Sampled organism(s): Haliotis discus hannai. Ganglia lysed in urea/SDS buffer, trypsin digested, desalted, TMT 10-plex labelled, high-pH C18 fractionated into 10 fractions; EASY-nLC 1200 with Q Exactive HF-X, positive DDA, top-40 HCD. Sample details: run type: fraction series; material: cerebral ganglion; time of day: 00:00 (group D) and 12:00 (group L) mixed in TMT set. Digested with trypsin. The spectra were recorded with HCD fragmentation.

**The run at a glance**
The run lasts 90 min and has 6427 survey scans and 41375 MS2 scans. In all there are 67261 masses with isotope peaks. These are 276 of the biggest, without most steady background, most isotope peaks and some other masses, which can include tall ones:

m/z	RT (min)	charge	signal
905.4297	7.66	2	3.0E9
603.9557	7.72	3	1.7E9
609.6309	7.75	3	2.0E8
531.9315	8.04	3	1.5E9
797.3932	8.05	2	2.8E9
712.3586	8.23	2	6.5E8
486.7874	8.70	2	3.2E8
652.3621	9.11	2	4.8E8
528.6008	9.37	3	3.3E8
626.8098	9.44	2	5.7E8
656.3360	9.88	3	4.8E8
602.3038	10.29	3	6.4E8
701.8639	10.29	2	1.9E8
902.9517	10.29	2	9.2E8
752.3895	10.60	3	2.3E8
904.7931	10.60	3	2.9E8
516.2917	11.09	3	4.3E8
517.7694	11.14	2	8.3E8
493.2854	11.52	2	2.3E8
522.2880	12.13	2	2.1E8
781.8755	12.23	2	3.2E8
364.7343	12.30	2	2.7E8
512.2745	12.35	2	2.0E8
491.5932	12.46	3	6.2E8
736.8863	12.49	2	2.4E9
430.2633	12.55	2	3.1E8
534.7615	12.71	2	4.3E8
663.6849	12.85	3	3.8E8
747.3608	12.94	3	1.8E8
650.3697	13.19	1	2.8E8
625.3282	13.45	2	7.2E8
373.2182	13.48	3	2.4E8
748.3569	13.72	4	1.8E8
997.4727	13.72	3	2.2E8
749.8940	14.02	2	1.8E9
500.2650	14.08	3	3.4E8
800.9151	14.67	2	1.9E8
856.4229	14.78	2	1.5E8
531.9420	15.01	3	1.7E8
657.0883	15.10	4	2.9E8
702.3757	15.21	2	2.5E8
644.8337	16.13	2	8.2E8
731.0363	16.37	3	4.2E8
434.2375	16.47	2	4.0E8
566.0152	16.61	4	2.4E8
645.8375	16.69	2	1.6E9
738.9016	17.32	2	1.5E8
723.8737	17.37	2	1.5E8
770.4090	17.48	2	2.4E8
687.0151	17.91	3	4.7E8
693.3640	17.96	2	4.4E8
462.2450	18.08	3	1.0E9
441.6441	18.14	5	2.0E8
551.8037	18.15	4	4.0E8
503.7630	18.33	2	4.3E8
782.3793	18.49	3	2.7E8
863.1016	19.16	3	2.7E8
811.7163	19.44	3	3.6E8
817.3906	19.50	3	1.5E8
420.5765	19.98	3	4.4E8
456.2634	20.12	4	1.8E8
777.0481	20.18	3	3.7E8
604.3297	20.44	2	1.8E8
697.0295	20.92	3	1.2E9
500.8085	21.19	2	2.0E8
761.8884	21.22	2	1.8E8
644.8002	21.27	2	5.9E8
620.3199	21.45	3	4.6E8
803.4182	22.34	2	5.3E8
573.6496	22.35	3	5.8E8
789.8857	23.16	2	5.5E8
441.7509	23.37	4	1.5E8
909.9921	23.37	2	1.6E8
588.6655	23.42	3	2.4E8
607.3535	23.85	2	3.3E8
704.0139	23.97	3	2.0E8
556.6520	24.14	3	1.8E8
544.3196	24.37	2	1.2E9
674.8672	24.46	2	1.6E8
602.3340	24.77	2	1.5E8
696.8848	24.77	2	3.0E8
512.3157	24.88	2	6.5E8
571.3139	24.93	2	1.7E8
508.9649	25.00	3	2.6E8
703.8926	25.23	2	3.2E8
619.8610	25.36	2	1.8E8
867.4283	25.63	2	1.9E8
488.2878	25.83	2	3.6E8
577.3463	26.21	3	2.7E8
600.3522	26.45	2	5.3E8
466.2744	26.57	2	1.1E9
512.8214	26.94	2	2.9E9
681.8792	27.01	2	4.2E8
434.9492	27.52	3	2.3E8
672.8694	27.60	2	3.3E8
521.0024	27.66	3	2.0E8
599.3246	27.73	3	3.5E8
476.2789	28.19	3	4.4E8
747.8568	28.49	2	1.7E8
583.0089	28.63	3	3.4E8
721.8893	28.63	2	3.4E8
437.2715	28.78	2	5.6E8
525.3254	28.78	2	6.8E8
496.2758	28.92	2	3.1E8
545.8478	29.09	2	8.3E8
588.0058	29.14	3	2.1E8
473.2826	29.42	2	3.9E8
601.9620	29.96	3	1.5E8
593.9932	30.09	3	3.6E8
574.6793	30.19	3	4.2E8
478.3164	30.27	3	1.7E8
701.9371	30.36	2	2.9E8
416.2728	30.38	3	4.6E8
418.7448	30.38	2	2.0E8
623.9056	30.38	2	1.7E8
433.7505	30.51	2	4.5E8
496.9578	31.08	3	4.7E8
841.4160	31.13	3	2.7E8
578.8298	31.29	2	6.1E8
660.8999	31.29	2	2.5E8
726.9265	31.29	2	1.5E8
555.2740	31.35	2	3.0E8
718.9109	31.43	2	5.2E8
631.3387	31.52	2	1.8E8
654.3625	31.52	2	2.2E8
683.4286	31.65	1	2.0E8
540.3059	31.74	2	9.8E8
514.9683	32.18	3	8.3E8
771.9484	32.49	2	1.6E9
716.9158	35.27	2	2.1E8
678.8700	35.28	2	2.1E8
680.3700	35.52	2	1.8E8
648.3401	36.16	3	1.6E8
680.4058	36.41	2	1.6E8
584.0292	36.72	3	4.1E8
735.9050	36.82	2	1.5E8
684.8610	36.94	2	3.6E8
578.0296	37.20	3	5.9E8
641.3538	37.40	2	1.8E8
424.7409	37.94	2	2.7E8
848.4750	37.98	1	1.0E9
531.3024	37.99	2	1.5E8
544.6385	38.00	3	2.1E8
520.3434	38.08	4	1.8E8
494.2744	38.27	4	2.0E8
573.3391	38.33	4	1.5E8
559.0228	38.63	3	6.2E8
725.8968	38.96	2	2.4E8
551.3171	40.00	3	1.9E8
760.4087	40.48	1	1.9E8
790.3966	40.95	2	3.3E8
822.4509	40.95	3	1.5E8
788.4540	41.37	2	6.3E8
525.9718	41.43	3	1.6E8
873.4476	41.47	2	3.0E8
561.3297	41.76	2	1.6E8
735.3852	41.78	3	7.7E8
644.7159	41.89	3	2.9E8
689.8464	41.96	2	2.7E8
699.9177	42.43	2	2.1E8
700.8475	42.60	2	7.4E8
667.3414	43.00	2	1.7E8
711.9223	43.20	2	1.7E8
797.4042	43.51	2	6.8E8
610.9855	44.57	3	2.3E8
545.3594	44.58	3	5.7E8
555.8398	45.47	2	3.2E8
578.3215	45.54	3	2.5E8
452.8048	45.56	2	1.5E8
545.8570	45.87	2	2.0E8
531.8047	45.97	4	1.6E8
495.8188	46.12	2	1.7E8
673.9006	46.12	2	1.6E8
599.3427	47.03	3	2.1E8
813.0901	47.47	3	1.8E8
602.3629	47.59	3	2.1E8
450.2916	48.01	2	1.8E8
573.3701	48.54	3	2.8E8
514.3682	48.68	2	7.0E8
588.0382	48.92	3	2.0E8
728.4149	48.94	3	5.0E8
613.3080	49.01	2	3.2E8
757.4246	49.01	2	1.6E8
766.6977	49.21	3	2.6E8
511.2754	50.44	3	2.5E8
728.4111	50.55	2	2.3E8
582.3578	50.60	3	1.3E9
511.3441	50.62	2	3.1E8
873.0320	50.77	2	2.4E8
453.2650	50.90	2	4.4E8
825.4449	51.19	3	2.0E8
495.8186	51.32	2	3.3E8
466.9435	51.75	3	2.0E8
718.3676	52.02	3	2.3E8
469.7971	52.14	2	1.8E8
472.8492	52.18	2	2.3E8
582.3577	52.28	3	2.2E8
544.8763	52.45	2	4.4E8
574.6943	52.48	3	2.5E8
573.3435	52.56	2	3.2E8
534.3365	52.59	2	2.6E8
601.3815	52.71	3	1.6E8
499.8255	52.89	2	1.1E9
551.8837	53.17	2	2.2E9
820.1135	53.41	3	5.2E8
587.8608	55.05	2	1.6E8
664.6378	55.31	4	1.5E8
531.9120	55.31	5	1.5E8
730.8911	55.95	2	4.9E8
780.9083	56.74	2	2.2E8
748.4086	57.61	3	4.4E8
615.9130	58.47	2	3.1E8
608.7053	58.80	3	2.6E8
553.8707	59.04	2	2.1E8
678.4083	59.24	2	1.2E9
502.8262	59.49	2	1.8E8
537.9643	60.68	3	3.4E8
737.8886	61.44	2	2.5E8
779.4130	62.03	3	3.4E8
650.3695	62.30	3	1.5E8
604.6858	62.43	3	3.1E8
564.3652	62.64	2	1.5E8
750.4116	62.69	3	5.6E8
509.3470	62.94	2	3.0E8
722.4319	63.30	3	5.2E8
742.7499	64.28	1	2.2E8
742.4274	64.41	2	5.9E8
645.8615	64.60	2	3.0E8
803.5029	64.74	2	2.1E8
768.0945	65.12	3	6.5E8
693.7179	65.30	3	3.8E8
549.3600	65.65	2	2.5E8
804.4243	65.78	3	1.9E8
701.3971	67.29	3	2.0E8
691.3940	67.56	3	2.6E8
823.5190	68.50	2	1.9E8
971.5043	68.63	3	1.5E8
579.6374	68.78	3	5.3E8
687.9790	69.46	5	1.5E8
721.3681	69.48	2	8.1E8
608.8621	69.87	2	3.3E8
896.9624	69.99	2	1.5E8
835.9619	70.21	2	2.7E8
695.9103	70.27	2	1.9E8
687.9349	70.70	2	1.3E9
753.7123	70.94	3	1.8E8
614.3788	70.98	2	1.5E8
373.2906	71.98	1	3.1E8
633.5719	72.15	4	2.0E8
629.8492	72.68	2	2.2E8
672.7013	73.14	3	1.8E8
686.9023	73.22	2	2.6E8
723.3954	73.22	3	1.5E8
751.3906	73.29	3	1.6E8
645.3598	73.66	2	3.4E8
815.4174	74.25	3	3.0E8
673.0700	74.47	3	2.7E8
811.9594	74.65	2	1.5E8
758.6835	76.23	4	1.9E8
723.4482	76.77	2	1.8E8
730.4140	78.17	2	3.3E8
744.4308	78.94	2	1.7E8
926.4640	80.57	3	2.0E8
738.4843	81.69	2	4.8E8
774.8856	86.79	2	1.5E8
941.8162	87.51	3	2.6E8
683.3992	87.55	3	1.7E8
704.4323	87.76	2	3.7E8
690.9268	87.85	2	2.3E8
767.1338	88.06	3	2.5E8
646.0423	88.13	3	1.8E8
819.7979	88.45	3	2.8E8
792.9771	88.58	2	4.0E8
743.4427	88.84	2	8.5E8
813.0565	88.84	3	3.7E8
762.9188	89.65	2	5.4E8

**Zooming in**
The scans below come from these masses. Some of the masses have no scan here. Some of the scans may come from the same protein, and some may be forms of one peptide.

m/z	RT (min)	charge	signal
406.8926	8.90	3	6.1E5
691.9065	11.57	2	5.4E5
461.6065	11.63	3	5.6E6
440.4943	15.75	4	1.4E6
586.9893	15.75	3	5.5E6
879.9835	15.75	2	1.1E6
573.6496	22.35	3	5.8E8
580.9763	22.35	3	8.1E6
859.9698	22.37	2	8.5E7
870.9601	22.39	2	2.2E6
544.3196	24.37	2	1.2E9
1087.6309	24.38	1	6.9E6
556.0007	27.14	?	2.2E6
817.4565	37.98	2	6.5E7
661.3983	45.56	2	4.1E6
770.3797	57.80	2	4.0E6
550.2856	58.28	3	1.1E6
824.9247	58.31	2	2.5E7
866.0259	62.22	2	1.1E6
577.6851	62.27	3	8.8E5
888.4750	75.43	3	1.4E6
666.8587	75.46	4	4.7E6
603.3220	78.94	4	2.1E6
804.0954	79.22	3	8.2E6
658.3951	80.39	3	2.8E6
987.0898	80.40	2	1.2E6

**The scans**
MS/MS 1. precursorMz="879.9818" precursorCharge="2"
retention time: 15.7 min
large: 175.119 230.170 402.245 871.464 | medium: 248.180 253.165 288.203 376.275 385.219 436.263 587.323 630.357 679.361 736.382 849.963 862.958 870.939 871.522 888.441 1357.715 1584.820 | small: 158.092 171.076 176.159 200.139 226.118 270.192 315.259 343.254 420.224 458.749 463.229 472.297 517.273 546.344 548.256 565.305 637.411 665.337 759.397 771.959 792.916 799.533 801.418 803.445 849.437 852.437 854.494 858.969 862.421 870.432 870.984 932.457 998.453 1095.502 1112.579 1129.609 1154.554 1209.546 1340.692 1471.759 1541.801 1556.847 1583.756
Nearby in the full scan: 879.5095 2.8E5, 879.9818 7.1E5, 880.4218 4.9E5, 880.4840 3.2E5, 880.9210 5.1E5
Interpreted peaks: y1 +R at 175.119, y2 +I at 288.203, y3 +N at 402.245, y4 +D at 517.273, y5 +I at 630.357, y6 +E at 759.397, y7 +E at 888.441, b2 +LR at 270.192, b5 +EK(tmt)D at 871.522, b7 +EE at 1129.609, b7^2+ at 565.305, b9 +ID at 1357.715, b9^2+ at 679.361, b10 +N at 1471.759, b10^2+ at 736.382, y1-NH3 at 158.092, y3-NH3 at 385.219, y7-H2O at 870.432, b2-NH3 at 253.165, b5-NH3 at 854.494, b7-NH3 at 1112.579, b9-NH3 at 1340.692, precursor-NH3^2+ at 871.464, whole tag at 230.170
Proposed peptides: {"LREK(tmt)DEEIDNIR": 0.99}

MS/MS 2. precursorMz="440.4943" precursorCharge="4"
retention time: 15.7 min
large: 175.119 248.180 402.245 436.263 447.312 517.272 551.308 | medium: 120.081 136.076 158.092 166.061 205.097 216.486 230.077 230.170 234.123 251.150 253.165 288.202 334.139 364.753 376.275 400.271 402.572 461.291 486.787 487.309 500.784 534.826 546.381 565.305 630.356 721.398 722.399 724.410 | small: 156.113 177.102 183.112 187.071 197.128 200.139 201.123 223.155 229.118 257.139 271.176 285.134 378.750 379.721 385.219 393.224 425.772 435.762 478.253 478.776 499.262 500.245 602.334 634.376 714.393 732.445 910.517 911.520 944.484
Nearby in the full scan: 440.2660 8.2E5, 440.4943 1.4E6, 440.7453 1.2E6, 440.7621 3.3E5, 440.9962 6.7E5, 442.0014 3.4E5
The same neutral mass as scan 1, in a different charge state and at about the same time. Shared peaks include scan 1's b7^2+, y1, y2, y3, y4 and y5.
Interpreted peaks: y1 +R at 175.119, y2 +I at 288.202, y3 +N at 402.245, y4 +D at 517.272, y5 +I at 630.356, b4^2+ at 378.750, b5^2+ +D at 436.263, b6^2+ +E at 500.784, b7^2+ +E at 565.305, y1-NH3 at 158.092, y2-NH3 at 271.176, y3-NH3 at 385.219, y4-H2O at 499.262, y4-NH3 at 500.245, b2-NH3 at 253.165, internal EK(tmt)D at 602.334, whole tag at 230.170
Proposed peptides: {"LREK(tmt)DEEIDNIR": 0.99}

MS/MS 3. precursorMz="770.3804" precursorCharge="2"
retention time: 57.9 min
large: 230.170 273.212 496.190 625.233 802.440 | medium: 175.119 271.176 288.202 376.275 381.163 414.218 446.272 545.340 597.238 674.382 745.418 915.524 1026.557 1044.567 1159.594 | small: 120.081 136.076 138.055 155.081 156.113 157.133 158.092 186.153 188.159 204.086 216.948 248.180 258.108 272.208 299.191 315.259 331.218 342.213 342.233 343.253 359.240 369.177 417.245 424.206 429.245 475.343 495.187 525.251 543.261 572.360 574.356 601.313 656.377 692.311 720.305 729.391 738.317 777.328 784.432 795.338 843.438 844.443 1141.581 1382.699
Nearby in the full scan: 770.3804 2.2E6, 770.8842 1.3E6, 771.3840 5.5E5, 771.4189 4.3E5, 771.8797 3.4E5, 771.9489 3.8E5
Interpreted peaks: y1 +R at 175.119, y2 +L at 288.202, y3 +A at 359.240, y4 +S at 446.272, y5 +V at 545.340, y6 +E at 674.382, y7 +A at 745.418, y8 +G at 802.440, y9 +L at 915.524, y10 +E at 1044.567, y11 +D at 1159.594, b1 +(tmt)-C(triox) at 381.163, b2 +D at 496.190, b3 +E at 625.233, b4 +L at 738.317, b5 +G at 795.338, y1-NH3 at 158.092, y2-NH3 at 271.176, y3-NH3 at 342.213, y4-NH3 at 429.245, y6-H2O at 656.377, y8-H2O at 784.432, y10-H2O at 1026.557, y11-H2O at 1141.581, b4-H2O at 720.305, b5-H2O at 777.328, a3 at 597.238, internal GAE at 258.108, whole tag at 230.170
Proposed peptides: {"(tmt)-C(triox)DELGAEVSALR": 0.90}

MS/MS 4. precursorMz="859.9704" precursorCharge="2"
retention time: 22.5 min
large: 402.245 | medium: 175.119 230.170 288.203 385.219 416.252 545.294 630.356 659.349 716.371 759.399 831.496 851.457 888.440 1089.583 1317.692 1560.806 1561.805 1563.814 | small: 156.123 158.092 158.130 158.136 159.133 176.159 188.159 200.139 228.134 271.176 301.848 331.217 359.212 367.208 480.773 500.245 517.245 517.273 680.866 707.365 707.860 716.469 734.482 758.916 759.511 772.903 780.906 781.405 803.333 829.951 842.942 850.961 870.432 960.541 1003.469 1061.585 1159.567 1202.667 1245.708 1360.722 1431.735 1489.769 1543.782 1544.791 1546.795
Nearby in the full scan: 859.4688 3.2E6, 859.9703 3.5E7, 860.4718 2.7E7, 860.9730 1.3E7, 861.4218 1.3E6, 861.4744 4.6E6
Compared with scan 2, the neutral mass is about 40.02 Da lighter. The peaks in common include that scan's y1, y2, y3, y4 and y5. Moved by the same mass, divided by the ion's charge: scan 2's b7^2+ to 545.294 (b5^2+ here).
Interpreted peaks: y1 +R at 175.119, y2 +I at 288.203, y3 +N at 402.245, y4 +D at 517.273, y5 +I at 630.356, y6 +E at 759.399, y7 +E at 888.440, y8 +D at 1003.469, y9 +K(tmt) at 1360.722, y9^2+ at 680.866, b1 +(tmt)-E at 359.212, b2 +K(tmt) at 716.469, b3 +D at 831.496, b4 +E at 960.541, b5 +E at 1089.583, b5^2+ at 545.294, b6 +I at 1202.667, b7 +D at 1317.692, b7^2+ at 659.349, b8 +N at 1431.735, b8^2+ at 716.371, y1-NH3 at 158.092, y2-NH3 at 271.176, y3-NH3 at 385.219, y4-NH3 at 500.245, y7-H2O at 870.432, b8-H2O^2+ at 707.365, b8-NH3^2+ at 707.860, a1 at 331.217, a5 at 1061.585, precursor-H2O^2+ at 850.961, precursor-NH3^2+ at 851.457, internal NI-CO at 200.139, internal NI at 228.134, whole tag at 230.170
Proposed peptides: {"(tmt)-EK(tmt)DEEIDNIR": 0.99}

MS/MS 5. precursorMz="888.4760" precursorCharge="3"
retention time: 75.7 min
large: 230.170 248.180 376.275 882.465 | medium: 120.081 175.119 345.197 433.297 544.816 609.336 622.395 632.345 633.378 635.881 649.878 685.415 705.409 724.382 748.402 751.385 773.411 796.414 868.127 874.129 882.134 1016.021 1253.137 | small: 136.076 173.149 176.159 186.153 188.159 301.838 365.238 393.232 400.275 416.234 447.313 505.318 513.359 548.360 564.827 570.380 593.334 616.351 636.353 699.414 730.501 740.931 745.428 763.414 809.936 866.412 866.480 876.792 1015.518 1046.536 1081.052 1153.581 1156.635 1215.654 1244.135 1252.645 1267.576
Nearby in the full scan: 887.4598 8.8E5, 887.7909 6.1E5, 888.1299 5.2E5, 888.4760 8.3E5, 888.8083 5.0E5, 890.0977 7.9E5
Interpreted peaks: y1 +K(tmt) at 376.275, y2 +G at 433.297, y4 +AE at 633.378, y5 +D at 748.402, y8^2+ +ALR at 544.816, y9^2+ +E at 609.336, y11^2+ +TE at 724.382, y19^3+ at 773.411, b1 +(tmt)-D at 345.197, b4 +SLA at 616.351, b9 at 1215.654, b16^2+ at 1015.518, precursor-H2O^3+ at 882.134, precursor-NH3^3+ at 882.465, whole tag at 230.170, b16^2+ iso1 at 1016.021
Proposed peptides: {"(tmt)-DSLASQLRDTEEALRDAEGK(tmt) isolated at M+1": 0.90}

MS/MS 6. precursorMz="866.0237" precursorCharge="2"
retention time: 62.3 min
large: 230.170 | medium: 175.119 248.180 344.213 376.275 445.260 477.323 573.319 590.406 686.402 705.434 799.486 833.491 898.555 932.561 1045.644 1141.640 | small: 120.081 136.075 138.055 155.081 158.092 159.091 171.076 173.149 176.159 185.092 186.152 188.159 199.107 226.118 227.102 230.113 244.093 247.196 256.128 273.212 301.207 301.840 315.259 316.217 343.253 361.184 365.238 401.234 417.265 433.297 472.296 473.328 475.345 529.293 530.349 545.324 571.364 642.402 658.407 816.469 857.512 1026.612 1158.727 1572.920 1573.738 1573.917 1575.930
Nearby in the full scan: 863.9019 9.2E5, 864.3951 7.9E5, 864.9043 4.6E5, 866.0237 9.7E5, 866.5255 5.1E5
Interpreted peaks: y1 +K(tmt) at 376.275, y2 +T at 477.323, y3 +L at 590.406, y4 +D at 705.434, y5 +Q at 833.491, y6 +V at 932.561, y7 +I at 1045.644, y8 +I at 1158.727, b1 +(tmt)-N at 344.213, b2 +T at 445.260, b3 +Q at 573.319, b4 +I at 686.402, b5 +I at 799.486, b6 +V at 898.555, b7 +Q at 1026.612, b8 +D at 1141.640, y5-NH3 at 816.469, a1 at 316.217, a2 at 417.265, a3 at 545.324, a4 at 658.407, precursor-NH3^2+ at 857.512, internal TQ at 230.113, internal QD at 244.093, whole tag at 230.170
Proposed peptides: {"(tmt)-NTQIIVQDLTK(tmt)": 0.99}

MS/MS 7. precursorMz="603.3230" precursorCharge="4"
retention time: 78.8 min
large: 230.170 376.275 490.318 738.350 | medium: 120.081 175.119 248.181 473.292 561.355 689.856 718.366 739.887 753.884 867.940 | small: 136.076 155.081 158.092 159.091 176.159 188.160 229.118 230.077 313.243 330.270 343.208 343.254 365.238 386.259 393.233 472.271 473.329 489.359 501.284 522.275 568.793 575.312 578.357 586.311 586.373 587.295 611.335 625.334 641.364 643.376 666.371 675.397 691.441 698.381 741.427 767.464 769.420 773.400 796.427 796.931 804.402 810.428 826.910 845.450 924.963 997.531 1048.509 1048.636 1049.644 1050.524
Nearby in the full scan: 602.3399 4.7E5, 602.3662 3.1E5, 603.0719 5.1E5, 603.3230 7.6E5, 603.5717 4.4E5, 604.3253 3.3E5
Interpreted peaks: y1 +K(tmt) at 376.275, y2 +N at 490.318, y3 +A at 561.355, y4 +N at 675.397, b1 +(tmt)-Y at 393.233, b2 +E at 522.275, b4 +TD at 738.350, b7^2+ +IRE at 568.793, b8^2+ +L at 625.334, b9^2+ +E at 689.856, b10^2+ +G at 718.366, b11^2+ +A at 753.884, b12^2+ +L at 810.428, b13^2+ +D at 867.940, b14^2+ +N at 924.963, y2-NH3 at 473.292, y5-NH3 at 773.400, a1 at 365.238, internal DI at 229.118, internal DN at 230.077, immonium Y at 136.076, whole tag at 230.170
Proposed peptides: {"(tmt)-YETDIRELEGALDNANK(tmt) isolated at M+1": 0.99}

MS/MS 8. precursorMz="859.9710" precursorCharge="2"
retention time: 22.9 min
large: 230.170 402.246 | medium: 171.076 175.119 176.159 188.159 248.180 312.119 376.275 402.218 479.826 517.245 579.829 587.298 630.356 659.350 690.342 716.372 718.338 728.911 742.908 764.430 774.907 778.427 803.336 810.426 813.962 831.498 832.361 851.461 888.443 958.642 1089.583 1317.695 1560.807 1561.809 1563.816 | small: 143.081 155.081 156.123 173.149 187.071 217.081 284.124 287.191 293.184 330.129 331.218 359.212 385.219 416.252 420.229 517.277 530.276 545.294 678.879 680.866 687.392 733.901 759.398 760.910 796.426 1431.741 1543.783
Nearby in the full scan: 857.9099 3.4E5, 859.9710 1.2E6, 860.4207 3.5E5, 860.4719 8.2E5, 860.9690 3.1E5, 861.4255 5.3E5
Same precursor as scan 4 and at about the same time. The peaks in common include that scan's b8^2+, y1, y3, y4, y5, y6, y7 and y9^2+.
Interpreted peaks: y1 +R at 175.119, y3 +NI at 402.246, y4 +D at 517.277, y5 +I at 630.356, y6 +E at 759.398, y7 +E at 888.443, y9^2+ +K(tmt)D at 680.866, b1 +(tmt)-E at 359.212, b3 +K(tmt)D at 831.498, b5 +EE at 1089.583, b5^2+ at 545.294, b7 +ID at 1317.695, b7^2+ at 659.350, b8 +N at 1431.741, b8^2+ at 716.372, y3-NH3 at 385.219, a1 at 331.218, precursor-NH3^2+ at 851.461, whole tag at 230.170
Proposed peptides: {"(tmt)-EK(tmt)DEEIDNIR": 0.99}

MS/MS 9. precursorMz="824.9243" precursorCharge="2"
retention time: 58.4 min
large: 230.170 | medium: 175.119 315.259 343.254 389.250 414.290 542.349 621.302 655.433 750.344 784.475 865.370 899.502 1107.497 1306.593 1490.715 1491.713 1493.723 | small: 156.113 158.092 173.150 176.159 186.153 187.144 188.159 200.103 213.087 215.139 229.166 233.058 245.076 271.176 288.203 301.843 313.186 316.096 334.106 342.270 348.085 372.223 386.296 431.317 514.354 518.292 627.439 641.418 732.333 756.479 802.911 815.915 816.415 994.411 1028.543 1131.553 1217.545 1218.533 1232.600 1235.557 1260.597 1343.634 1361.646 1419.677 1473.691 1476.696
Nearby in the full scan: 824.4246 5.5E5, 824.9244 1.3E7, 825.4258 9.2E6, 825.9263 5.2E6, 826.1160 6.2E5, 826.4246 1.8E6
Interpreted peaks: y1 +R at 175.119, y2 +L at 288.203, y3 +T at 389.250, y4 +E at 518.292, y5 +C at 621.302, y6 +E at 750.344, y7 +D at 865.370, y8 +E at 994.411, y9 +L at 1107.497, y10 +Q at 1235.557, y11 +A at 1306.593, b1 +(tmt)-I at 343.254, b2 +A at 414.290, b3 +Q at 542.349, b4 +L at 655.433, b5 +E at 784.475, b6 +D at 899.502, b7 +E at 1028.543, b8 +C at 1131.553, b9 +E at 1260.597, b10 +T at 1361.646, y1-NH3 at 158.092, y2-NH3 at 271.176, y3-NH3 at 372.223, y6-H2O at 732.333, y10-H2O at 1217.545, y10-NH3 at 1218.533, b10-H2O at 1343.634, a1 at 315.259, a2 at 386.296, a3 at 514.354, a4 at 627.439, a5 at 756.479, a9 at 1232.600, precursor-H2O^2+ at 815.915, precursor-NH3^2+ at 816.415, internal TL-CO at 187.144, internal AQ at 200.103, internal TL at 215.139, internal EC at 233.058, internal ED at 245.076, internal AQL at 313.186, internal CET-H2O at 316.096, internal CET at 334.106, internal DEC at 348.085, whole tag at 230.170
Proposed peptides: {"(tmt)-IAQLEDECETLR": 0.99}

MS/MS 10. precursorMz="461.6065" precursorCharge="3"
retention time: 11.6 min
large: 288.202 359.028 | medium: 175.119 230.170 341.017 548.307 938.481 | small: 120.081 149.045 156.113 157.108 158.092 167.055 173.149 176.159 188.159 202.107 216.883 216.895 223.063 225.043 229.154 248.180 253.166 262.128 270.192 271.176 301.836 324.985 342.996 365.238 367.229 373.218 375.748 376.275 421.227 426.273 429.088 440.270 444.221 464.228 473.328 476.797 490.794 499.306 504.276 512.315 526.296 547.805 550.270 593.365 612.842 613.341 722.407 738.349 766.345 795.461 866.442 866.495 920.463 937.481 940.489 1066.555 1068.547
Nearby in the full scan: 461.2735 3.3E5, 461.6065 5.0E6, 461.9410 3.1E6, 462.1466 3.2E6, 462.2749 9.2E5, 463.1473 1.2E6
Interpreted peaks: y1 +R at 175.119, y2 +I at 288.202, y4 +TD at 504.276, b2^2+ +(tmt)-K(tmt)Y at 375.748, b3^2+ +E at 440.270, b4^2+ +T at 490.794, b5^2+ +D at 548.307, y1-H2O at 157.108, y1-NH3 at 158.092, y2-H2O at 270.192, y2-NH3 at 271.176, whole tag at 230.170
Proposed peptides: {"(tmt)-K(tmt)YETDIR": 0.95}

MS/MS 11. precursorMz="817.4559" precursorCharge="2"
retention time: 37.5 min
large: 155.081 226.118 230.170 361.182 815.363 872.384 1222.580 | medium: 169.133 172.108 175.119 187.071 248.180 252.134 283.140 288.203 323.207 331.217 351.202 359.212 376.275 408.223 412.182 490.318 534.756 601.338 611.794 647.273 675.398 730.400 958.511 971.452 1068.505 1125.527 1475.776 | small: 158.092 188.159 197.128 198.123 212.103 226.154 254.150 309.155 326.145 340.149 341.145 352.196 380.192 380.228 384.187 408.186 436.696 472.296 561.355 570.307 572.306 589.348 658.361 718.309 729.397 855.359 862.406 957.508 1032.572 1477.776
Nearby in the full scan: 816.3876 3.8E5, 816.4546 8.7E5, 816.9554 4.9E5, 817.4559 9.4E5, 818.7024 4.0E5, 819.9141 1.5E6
Interpreted peaks: y1 +K(tmt) at 376.275, y2 +N at 490.318, y3 +A at 561.355, y4 +N at 675.398, b1 +(tmt)-E at 359.212, b2 +L at 472.296, b3 +E at 601.338, b4 +G at 658.361, b5 +A at 729.397, b7 +LD at 957.508, a1 at 331.217, whole tag at 230.170, b5 iso1 at 730.400, b7 iso1 at 958.511
Proposed peptides: {"(tmt)-ELEGALDNANK(tmt) isolated at M+2": 0.90}

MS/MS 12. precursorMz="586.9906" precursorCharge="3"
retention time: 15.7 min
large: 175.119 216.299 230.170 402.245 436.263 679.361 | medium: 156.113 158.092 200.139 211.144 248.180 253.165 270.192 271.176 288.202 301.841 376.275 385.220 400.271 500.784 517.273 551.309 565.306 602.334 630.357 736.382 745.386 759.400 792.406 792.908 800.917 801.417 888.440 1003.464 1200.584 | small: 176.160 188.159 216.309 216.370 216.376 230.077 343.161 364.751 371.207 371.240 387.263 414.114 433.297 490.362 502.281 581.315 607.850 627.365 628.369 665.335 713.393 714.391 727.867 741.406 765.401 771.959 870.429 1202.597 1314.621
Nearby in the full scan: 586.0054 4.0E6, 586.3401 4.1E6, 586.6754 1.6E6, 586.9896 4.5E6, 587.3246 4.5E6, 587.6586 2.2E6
The same neutral mass as scan 1, at another charge and at about the same time. The peaks in common include that scan's b10^2+, y1, y2, y3, y4, y5, y6 and y7.
Interpreted peaks: y1 +R at 175.119, y2 +I at 288.202, y3 +N at 402.245, y4 +D at 517.273, y5 +I at 630.357, y6 +E at 759.400, y7 +E at 888.440, y8 +D at 1003.464, y10^2+ +EK(tmt) at 745.386, b2 +LR at 270.192, b5^2+ +EK(tmt)D at 436.263, b6^2+ +E at 500.784, b7^2+ +E at 565.306, b9^2+ +ID at 679.361, b10^2+ +N at 736.382, y1-NH3 at 158.092, y2-NH3 at 271.176, y3-NH3 at 385.220, y7-H2O at 870.429, b2-NH3 at 253.165, b10-NH3^2+ at 727.867, a3 at 371.240, precursor-NH3^3+ at 581.315, internal DN at 230.077, internal IDN at 343.161, internal EK(tmt)D at 602.334, whole tag at 230.170
Proposed peptides: {"LREK(tmt)DEEIDNIR": 0.99}

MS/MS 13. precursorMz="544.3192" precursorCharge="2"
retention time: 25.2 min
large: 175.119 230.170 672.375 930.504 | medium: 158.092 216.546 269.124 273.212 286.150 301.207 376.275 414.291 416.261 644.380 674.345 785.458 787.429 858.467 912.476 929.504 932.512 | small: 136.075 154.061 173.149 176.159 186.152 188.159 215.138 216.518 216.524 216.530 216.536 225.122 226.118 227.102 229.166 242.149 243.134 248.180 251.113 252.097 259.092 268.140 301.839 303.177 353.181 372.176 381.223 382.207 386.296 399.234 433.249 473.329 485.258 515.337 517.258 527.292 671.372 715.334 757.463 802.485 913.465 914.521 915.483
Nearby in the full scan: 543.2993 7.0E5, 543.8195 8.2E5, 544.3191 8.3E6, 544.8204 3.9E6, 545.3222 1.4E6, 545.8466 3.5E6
Interpreted peaks: y1 +R at 175.119, y2 +Q at 303.177, y3 +L at 416.261, y5 +EE at 674.345, y6 +I at 787.429, b1 +(tmt)-A at 301.207, b2 +I at 414.291, b4 +EE at 672.375, b5 +L at 785.458, y1-NH3 at 158.092, y2-NH3 at 286.150, y3-NH3 at 399.234, y4-H2O at 527.292, a1 at 273.212, a2 at 386.296, a3 at 515.337, a4 at 644.380, a5 at 757.463, internal IE-CO at 215.138, internal IE-H2O at 225.122, internal LQ at 242.149, internal IE at 243.134, internal EE at 259.092, internal IEE at 372.176, internal IEEL at 485.258, whole tag at 230.170
Proposed peptides: {"(tmt)-AIEELQR": 0.95}

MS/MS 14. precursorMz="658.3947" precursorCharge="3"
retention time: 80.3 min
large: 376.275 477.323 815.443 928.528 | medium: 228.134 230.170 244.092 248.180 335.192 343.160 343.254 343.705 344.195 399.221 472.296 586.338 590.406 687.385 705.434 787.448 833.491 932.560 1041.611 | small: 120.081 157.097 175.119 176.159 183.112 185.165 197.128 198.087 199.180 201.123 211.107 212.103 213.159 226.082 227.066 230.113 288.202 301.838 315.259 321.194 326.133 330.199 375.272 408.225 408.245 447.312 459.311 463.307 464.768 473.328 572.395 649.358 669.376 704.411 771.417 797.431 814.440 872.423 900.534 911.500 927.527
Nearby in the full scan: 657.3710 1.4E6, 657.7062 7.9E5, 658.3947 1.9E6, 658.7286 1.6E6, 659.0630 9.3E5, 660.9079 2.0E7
Compared with scan 6, this peptide measures about 242.13 Da heavier. Shared peaks include scan 6's y1, y2, y3, y4, y5 and y6. Shifted by that mass: that scan's b1 to 586.338 (b3 here), b2 to 687.385 (b4 here), b3 to 815.443 (b5 here), b4 to 928.528 (b6 here), b5 to 1041.611 (b7 here).
Interpreted peaks: y1 +K(tmt) at 376.275, y2 +T at 477.323, y3 +L at 590.406, y4 +D at 705.434, y5 +Q at 833.491, y6 +V at 932.560, b1 +(tmt)-L at 343.254, b2 +E at 472.296, b3 +N at 586.338, b4 +T at 687.385, b5 +Q at 815.443, b6 +I at 928.528, b7 +I at 1041.611, y2-H2O at 459.311, y3-H2O at 572.395, y5-H2O^2+ at 408.245, b4-H2O at 669.376, b5-H2O at 797.431, b6-NH3 at 911.500, a1 at 315.259, a5 at 787.448, a6 at 900.534, internal IV-CO at 185.165, internal TQ-H2O at 212.103, internal IV at 213.159, internal EN-H2O at 226.082, internal VQ at 228.134, internal TQ at 230.113, internal EN at 244.092, internal VQD at 343.160, whole tag at 230.170
Proposed peptides: {"(tmt)-LENTQIIVQDLTK(tmt)": 0.99}

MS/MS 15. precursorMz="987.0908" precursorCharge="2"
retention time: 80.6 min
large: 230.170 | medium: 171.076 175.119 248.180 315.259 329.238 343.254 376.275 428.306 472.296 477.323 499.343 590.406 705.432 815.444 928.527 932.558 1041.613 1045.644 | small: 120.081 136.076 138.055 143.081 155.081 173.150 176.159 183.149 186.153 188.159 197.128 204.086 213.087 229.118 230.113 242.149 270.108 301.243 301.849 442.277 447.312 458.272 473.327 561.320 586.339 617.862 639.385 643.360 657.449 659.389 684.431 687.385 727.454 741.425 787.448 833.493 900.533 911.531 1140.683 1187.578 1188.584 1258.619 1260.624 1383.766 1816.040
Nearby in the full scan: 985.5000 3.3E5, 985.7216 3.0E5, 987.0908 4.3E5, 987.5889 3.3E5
Same neutral mass as scan 14, at another charge and at about the same time. Shared peaks include that scan's b6, b7, y1, y2, y3, y4, y5 and y6.
Interpreted peaks: y1 +K(tmt) at 376.275, y2 +T at 477.323, y3 +L at 590.406, y4 +D at 705.432, y5 +Q at 833.493, y6 +V at 932.558, y7 +I at 1045.644, b1 +(tmt)-L at 343.254, b2 +E at 472.296, b3 +N at 586.339, b4 +T at 687.385, b5 +Q at 815.444, b6 +I at 928.527, b7 +I at 1041.613, b8 +V at 1140.683, b10 +QD at 1383.766, y6-NH3^2+ at 458.272, a1 at 315.259, a4 at 659.389, a5 at 787.448, a6 at 900.533, whole tag at 230.170
Proposed peptides: {"(tmt)-LENTQIIVQDLTK(tmt)": 0.99}

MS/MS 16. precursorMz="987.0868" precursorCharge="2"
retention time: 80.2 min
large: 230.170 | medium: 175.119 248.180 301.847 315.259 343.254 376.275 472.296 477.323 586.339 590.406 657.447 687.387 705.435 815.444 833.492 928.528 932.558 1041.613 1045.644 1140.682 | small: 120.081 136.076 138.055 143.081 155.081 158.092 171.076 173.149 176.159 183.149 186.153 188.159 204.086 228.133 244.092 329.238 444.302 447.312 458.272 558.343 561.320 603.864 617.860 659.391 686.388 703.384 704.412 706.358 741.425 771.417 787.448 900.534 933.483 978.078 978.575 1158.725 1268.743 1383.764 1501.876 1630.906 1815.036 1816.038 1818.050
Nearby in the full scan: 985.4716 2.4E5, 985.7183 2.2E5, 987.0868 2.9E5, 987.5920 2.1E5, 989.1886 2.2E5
The same neutral mass as scan 14, at another charge and at about the same time. The peaks in common include scan 14's b6, b7, y1, y2, y3, y4, y5 and y6.
Interpreted peaks: y1 +K(tmt) at 376.275, y2 +T at 477.323, y3 +L at 590.406, y4 +D at 705.435, y5 +Q at 833.492, y6 +V at 932.558, y7 +I at 1045.644, y8 +I at 1158.725, y11 +NTQ at 1501.876, y12 +E at 1630.906, b1 +(tmt)-L at 343.254, b2 +E at 472.296, b3 +N at 586.339, b4 +T at 687.387, b5 +Q at 815.444, b6 +I at 928.528, b7 +I at 1041.613, b8 +V at 1140.682, b9 +Q at 1268.743, b10 +D at 1383.764, y6-NH3^2+ at 458.272, a1 at 315.259, a2 at 444.302, a3 at 558.343, a4 at 659.391, a5 at 787.448, a6 at 900.534, precursor-H2O^2+ at 978.078, precursor-NH3^2+ at 978.575, internal VQ at 228.133, internal EN at 244.092, whole tag at 230.170
Proposed peptides: {"(tmt)-LENTQIIVQDLTK(tmt)": 0.99}

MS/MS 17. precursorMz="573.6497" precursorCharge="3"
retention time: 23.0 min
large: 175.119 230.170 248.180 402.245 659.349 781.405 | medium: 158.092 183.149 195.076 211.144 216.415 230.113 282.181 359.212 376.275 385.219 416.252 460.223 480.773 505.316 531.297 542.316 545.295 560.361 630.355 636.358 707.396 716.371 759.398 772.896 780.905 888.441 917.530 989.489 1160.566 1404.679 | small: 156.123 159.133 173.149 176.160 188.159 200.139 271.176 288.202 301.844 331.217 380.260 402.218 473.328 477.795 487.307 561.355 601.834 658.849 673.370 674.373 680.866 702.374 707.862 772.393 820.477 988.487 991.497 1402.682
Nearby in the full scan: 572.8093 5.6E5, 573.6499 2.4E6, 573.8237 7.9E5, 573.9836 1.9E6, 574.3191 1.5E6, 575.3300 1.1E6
The same neutral mass as scan 8, at another charge and at about the same time. The peaks in common include that scan's b7^2+, b8^2+, y1, y3, y5, y6, y7 and y9^2+.
Interpreted peaks: y1 +R at 175.119, y2 +I at 288.202, y3 +N at 402.245, y5 +ID at 630.355, y6 +E at 759.398, y7 +E at 888.441, y9^2+ +K(tmt)D at 680.866, b1 +(tmt)-E at 359.212, b3^2+ +K(tmt)D at 416.252, b4^2+ +E at 480.773, b5^2+ +E at 545.295, b6^2+ +I at 601.834, b7^2+ +D at 659.349, b8^2+ +N at 716.371, y1-NH3 at 158.092, y2-NH3 at 271.176, y3-NH3 at 385.219, b8-NH3^2+ at 707.862, a1 at 331.217, whole tag at 230.170
Proposed peptides: {"(tmt)-EK(tmt)DEEIDNIR": 0.99}

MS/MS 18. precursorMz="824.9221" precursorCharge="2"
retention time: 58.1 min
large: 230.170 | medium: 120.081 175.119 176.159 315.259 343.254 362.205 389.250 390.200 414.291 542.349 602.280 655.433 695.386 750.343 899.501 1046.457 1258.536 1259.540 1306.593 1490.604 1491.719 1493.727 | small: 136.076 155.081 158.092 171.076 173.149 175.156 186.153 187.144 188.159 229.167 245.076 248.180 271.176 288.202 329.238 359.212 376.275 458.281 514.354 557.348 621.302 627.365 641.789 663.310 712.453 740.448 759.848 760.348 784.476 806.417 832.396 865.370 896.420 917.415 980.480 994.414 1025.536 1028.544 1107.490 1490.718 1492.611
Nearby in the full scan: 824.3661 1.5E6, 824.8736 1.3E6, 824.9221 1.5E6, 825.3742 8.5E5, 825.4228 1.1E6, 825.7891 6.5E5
Same precursor as scan 9 and at about the same time. The peaks in common include scan 9's y2, y3, y5, y6, y7, y8, y9 and y11.
Interpreted peaks: y1 +R at 175.119, y2 +L at 288.202, y3 +T at 389.250, y5 +CE at 621.302, y6 +E at 750.343, y7 +D at 865.370, y8 +E at 994.414, y9 +L at 1107.490, y11 +AQ at 1306.593, b1 +(tmt)-I at 343.254, b2 +A at 414.291, b3 +Q at 542.349, b4 +L at 655.433, b5 +E at 784.476, b6 +D at 899.501, b7 +E at 1028.544, y1-NH3 at 158.092, y2-NH3 at 271.176, a1 at 315.259, a3 at 514.354, whole tag at 230.170
Proposed peptides: {"(tmt)-IAQLEDECETLR": 0.99}

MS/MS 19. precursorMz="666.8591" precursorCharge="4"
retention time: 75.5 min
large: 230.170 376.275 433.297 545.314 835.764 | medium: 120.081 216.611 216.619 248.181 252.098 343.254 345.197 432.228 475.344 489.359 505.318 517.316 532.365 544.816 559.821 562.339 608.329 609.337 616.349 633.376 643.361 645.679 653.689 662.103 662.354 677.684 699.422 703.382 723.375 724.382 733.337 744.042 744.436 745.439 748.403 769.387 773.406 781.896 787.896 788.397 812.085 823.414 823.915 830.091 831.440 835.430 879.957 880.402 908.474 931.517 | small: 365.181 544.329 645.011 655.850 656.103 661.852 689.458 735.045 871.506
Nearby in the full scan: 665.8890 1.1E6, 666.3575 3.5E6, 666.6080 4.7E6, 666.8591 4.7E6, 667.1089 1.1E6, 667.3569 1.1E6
Interpreted peaks: y1 +K(tmt) at 376.275, y2 +G at 433.297, y3 +E at 562.339, y4 +A at 633.376, y5 +D at 748.403, y8^2+ +ALR at 544.816, y9^2+ +E at 609.337, y11^2+ +TE at 724.382, y12^2+ +D at 781.896, y19^3+ at 773.406, b1 +(tmt)-D at 345.197, b2 +S at 432.228, b3 +L at 545.314, b4 +A at 616.349, b5 +S at 703.382, b6 +Q at 831.440, b9^2+ +LRD at 608.329, b11^2+ +TE at 723.375, b12^2+ +E at 787.896, b13^2+ +A at 823.414, b14^2+ +L at 879.957, b18^3+ at 744.042, y3-H2O at 544.329, a3 at 517.316, precursor-H2O^4+ at 661.852, precursor-NH3^4+ at 662.103, whole tag at 230.170, precursor-NH3^4+ iso1 at 662.354, b12^2+ iso1 at 788.397, b13^2+ iso1 at 823.915
Proposed peptides: {"(tmt)-DSLASQLRDTEEALRDAEGK(tmt) isolated at M+2": 0.99}

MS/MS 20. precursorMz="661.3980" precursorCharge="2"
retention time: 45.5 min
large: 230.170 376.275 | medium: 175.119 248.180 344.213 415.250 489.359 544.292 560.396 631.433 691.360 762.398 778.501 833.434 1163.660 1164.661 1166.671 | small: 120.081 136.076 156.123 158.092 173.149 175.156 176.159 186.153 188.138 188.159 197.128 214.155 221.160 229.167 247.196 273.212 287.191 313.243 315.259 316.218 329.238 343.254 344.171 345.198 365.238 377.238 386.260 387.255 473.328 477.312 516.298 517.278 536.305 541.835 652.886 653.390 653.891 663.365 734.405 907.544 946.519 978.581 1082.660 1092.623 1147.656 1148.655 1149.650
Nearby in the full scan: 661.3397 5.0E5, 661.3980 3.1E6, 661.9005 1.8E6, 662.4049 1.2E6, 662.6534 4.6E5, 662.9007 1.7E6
Interpreted peaks: y1 +K(tmt) at 376.275, y2 +L at 489.359, y3 +A at 560.396, y4 +A at 631.433, y4^2+ at 316.218, y5 +F at 778.501, y6 +E at 907.544, y7 +A at 978.581, b1 +(tmt)-N at 344.213, b2 +A at 415.250, b3 +E at 544.292, b4 +F at 691.360, b5 +A at 762.398, b6 +A at 833.434, b7 +L at 946.519, a2 at 387.255, a3 at 516.298, a4 at 663.365, a5 at 734.405, precursor-NH3^2+ at 652.886, immonium F at 120.081, whole tag at 230.170, precursor-NH3^2+ iso1 at 653.390, precursor-NH3^2+ iso2 at 653.891
Proposed peptides: {"(tmt)-NAEFAALK(tmt)": 0.99}

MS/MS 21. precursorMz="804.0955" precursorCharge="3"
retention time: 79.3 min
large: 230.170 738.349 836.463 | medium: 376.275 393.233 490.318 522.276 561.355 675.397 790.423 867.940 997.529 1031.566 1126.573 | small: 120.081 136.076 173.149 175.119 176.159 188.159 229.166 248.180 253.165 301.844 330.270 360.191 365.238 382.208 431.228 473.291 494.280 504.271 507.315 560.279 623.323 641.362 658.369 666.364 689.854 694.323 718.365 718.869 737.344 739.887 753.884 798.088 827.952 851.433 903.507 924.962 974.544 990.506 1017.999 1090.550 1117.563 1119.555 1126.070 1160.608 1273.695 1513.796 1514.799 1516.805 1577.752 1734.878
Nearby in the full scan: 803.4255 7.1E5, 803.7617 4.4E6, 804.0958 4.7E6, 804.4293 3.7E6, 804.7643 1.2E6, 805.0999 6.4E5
Interpreted peaks: y1 +K(tmt) at 376.275, y2 +N at 490.318, y3 +A at 561.355, y4 +N at 675.397, y5 +D at 790.423, y6 +L at 903.507, y7 +A at 974.544, y8 +G at 1031.566, y9 +E at 1160.608, y10 +L at 1273.695, y13^2+ +IRE at 836.463, b1 +(tmt)-Y at 393.233, b2 +E at 522.276, b3 +T at 623.323, b4 +D at 738.349, b5 +I at 851.433, b6^2+ +R at 504.271, b9^2+ +ELE at 689.854, b10^2+ +G at 718.365, b11^2+ +A at 753.884, b13 +LD at 1734.878, b13^2+ at 867.940, b14^2+ +N at 924.962, y2-NH3 at 473.291, y4-NH3 at 658.369, y13-NH3^2+ at 827.952, b6-NH3 at 990.506, b7-NH3 at 1119.555, b7-NH3^2+ at 560.279, a1 at 365.238, a2 at 494.280, precursor-NH3^3+ at 798.088, immonium Y at 136.076, whole tag at 230.170, b10^2+ iso1 at 718.869
Proposed peptides: {"(tmt)-YETDIRELEGALDNANK(tmt) isolated at M+1": 0.99}

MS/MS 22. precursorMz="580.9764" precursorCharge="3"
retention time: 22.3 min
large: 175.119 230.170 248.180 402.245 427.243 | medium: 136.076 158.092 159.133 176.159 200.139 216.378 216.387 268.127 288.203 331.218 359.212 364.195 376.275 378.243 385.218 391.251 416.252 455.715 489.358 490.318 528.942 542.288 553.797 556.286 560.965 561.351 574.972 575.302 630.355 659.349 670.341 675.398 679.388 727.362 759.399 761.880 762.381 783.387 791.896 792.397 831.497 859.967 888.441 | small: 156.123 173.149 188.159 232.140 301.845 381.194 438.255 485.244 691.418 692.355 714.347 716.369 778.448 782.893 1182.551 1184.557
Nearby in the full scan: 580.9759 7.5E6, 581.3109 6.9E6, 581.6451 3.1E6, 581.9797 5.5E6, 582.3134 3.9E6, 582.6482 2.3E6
Relative to scan 8, the neutral mass is about 21.98 Da heavier. The peaks in common include scan 8's b1, b3, y1, y3, y5 and y6. Shifted by that mass, divided by the ion's charge: scan 8's b5^2+ to 556.286, b7^2+ to 670.341, b8^2+ to 727.362.
Interpreted peaks: y1 +R at 175.119, y2 +I at 288.203, y3 +N at 402.245, y5 +ID at 630.355, y6 +E at 759.399, y7^2+ +E(na) at 455.715, b1 +(tmt)-E at 359.212, b3 +K(tmt)D at 831.497, b3^2+ at 416.252, b5^2+ +E(na)E at 556.286, b7^2+ +ID at 670.341, b8^2+ +N at 727.362, y1-NH3 at 158.092, y3-NH3 at 385.218, a1 at 331.218, precursor-H2O^3+ at 574.972, precursor-NH3^3+ at 575.302, whole tag at 230.170
Proposed peptides: {"(tmt)-EK(tmt)DEEIDNIR + a sodium ion in place of a proton (+21.982 Da) (site open)": 0.90}

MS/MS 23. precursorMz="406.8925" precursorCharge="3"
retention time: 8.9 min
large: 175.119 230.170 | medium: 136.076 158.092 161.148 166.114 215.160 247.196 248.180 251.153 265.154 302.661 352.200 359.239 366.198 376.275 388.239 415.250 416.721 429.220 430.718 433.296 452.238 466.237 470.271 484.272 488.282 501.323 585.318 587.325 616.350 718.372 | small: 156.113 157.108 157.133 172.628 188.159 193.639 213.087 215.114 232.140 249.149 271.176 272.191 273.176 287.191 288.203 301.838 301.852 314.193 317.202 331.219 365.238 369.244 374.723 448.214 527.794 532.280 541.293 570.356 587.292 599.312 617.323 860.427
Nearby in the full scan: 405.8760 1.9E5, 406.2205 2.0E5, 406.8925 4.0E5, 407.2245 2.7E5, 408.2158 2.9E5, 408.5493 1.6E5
Interpreted peaks: y1 +R at 175.119, y2 +L at 288.203, y3 +A at 359.239, y4 +E at 488.282, y5 +E at 617.323, y6 +T at 718.372, b1^2+ +(tmt)-R at 193.639, b2^2+ +D at 251.153, b4^2+ +TE at 366.198, b5 +E at 860.427, b5^2+ at 430.718, b6^2+ +A at 466.237, y1-H2O at 157.108, y1-NH3 at 158.092, y2-NH3 at 271.176, y4-H2O at 470.271, y5-H2O at 599.312, b2-NH3 at 484.272, b3-NH3 at 585.318, whole tag at 230.170
Proposed peptides: {"(tmt)-RDTEEALR": 0.99}

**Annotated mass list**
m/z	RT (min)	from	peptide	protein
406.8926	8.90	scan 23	(tmt)-RDTEEALR	Paramyosin (A0A286QYA2)
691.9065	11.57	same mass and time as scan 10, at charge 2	(tmt)-K(tmt)YETDIR	Paramyosin (A0A286QYA2)
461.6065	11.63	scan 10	(tmt)-K(tmt)YETDIR	Paramyosin (A0A286QYA2)
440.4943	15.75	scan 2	LREK(tmt)DEEIDNIR	Paramyosin (A0A286QYA2)
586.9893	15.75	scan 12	LREK(tmt)DEEIDNIR	Paramyosin (A0A286QYA2)
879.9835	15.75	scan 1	LREK(tmt)DEEIDNIR	Paramyosin (A0A286QYA2)
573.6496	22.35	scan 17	(tmt)-EK(tmt)DEEIDNIR	Paramyosin (A0A286QYA2)
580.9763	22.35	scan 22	(tmt)-EK(tmt)DEEIDNIR with a sodium ion in place of a proton (+21.982 Da); the site is not settled	Paramyosin (A0A286QYA2)
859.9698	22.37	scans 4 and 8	(tmt)-EK(tmt)DEEIDNIR	Paramyosin (A0A286QYA2)
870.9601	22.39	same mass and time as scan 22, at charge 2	(tmt)-EK(tmt)DEEIDNIR and a sodium ion in place of a proton (+21.982 Da), position not fixed by the fragments	Paramyosin (A0A286QYA2)
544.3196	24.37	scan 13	(tmt)-AIEELQR	Paramyosin (A0A286QYA2)
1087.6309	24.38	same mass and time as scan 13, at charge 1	(tmt)-AIEELQR	Paramyosin (A0A286QYA2)
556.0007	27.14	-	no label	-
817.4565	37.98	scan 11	(tmt)-ELEGALDNANK(tmt) isolated at M+2	Paramyosin (A0A286QYA2)
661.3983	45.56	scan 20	(tmt)-NAEFAALK(tmt)	Paramyosin (A0A286QYA2)
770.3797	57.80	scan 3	(tmt)-C(triox)DELGAEVSALR	Paramyosin (A0A286QYA2)
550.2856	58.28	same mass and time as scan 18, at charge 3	(tmt)-IAQLEDECETLR	Paramyosin (A0A286QYA2)
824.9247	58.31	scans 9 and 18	(tmt)-IAQLEDECETLR	Paramyosin (A0A286QYA2)
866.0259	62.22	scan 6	(tmt)-NTQIIVQDLTK(tmt)	Paramyosin (A0A286QYA2)
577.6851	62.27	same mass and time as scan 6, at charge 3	(tmt)-NTQIIVQDLTK(tmt)	Paramyosin (A0A286QYA2)
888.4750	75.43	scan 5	(tmt)-DSLASQLRDTEEALRDAEGK(tmt) isolated at M+1	Paramyosin (A0A286QYA2)
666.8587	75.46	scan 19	(tmt)-DSLASQLRDTEEALRDAEGK(tmt) isolated at M+2	Paramyosin (A0A286QYA2)
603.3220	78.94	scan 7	(tmt)-YETDIRELEGALDNANK(tmt) isolated at M+1	Paramyosin (A0A286QYA2)
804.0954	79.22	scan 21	(tmt)-YETDIRELEGALDNANK(tmt) isolated at M+1	Paramyosin (A0A286QYA2)
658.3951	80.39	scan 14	(tmt)-LENTQIIVQDLTK(tmt)	Paramyosin (A0A286QYA2)
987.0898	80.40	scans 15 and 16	(tmt)-LENTQIIVQDLTK(tmt)	Paramyosin (A0A286QYA2)

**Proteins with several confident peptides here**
- Scans 1, 2, 3, 4, 5, 6, 7, 8, 9, 10, 11, 12, 13, 14, 15, 16, 17, 18, 19, 20, 21, 22 and 23: 13 peptides of Paramyosin (A0A286QYA2, Haliotis discus). These scans cover residues 287-294, 319-330, 354-366, 382-393, 460-479, 498-509, 515-521 and 540-557 of its 860 residues.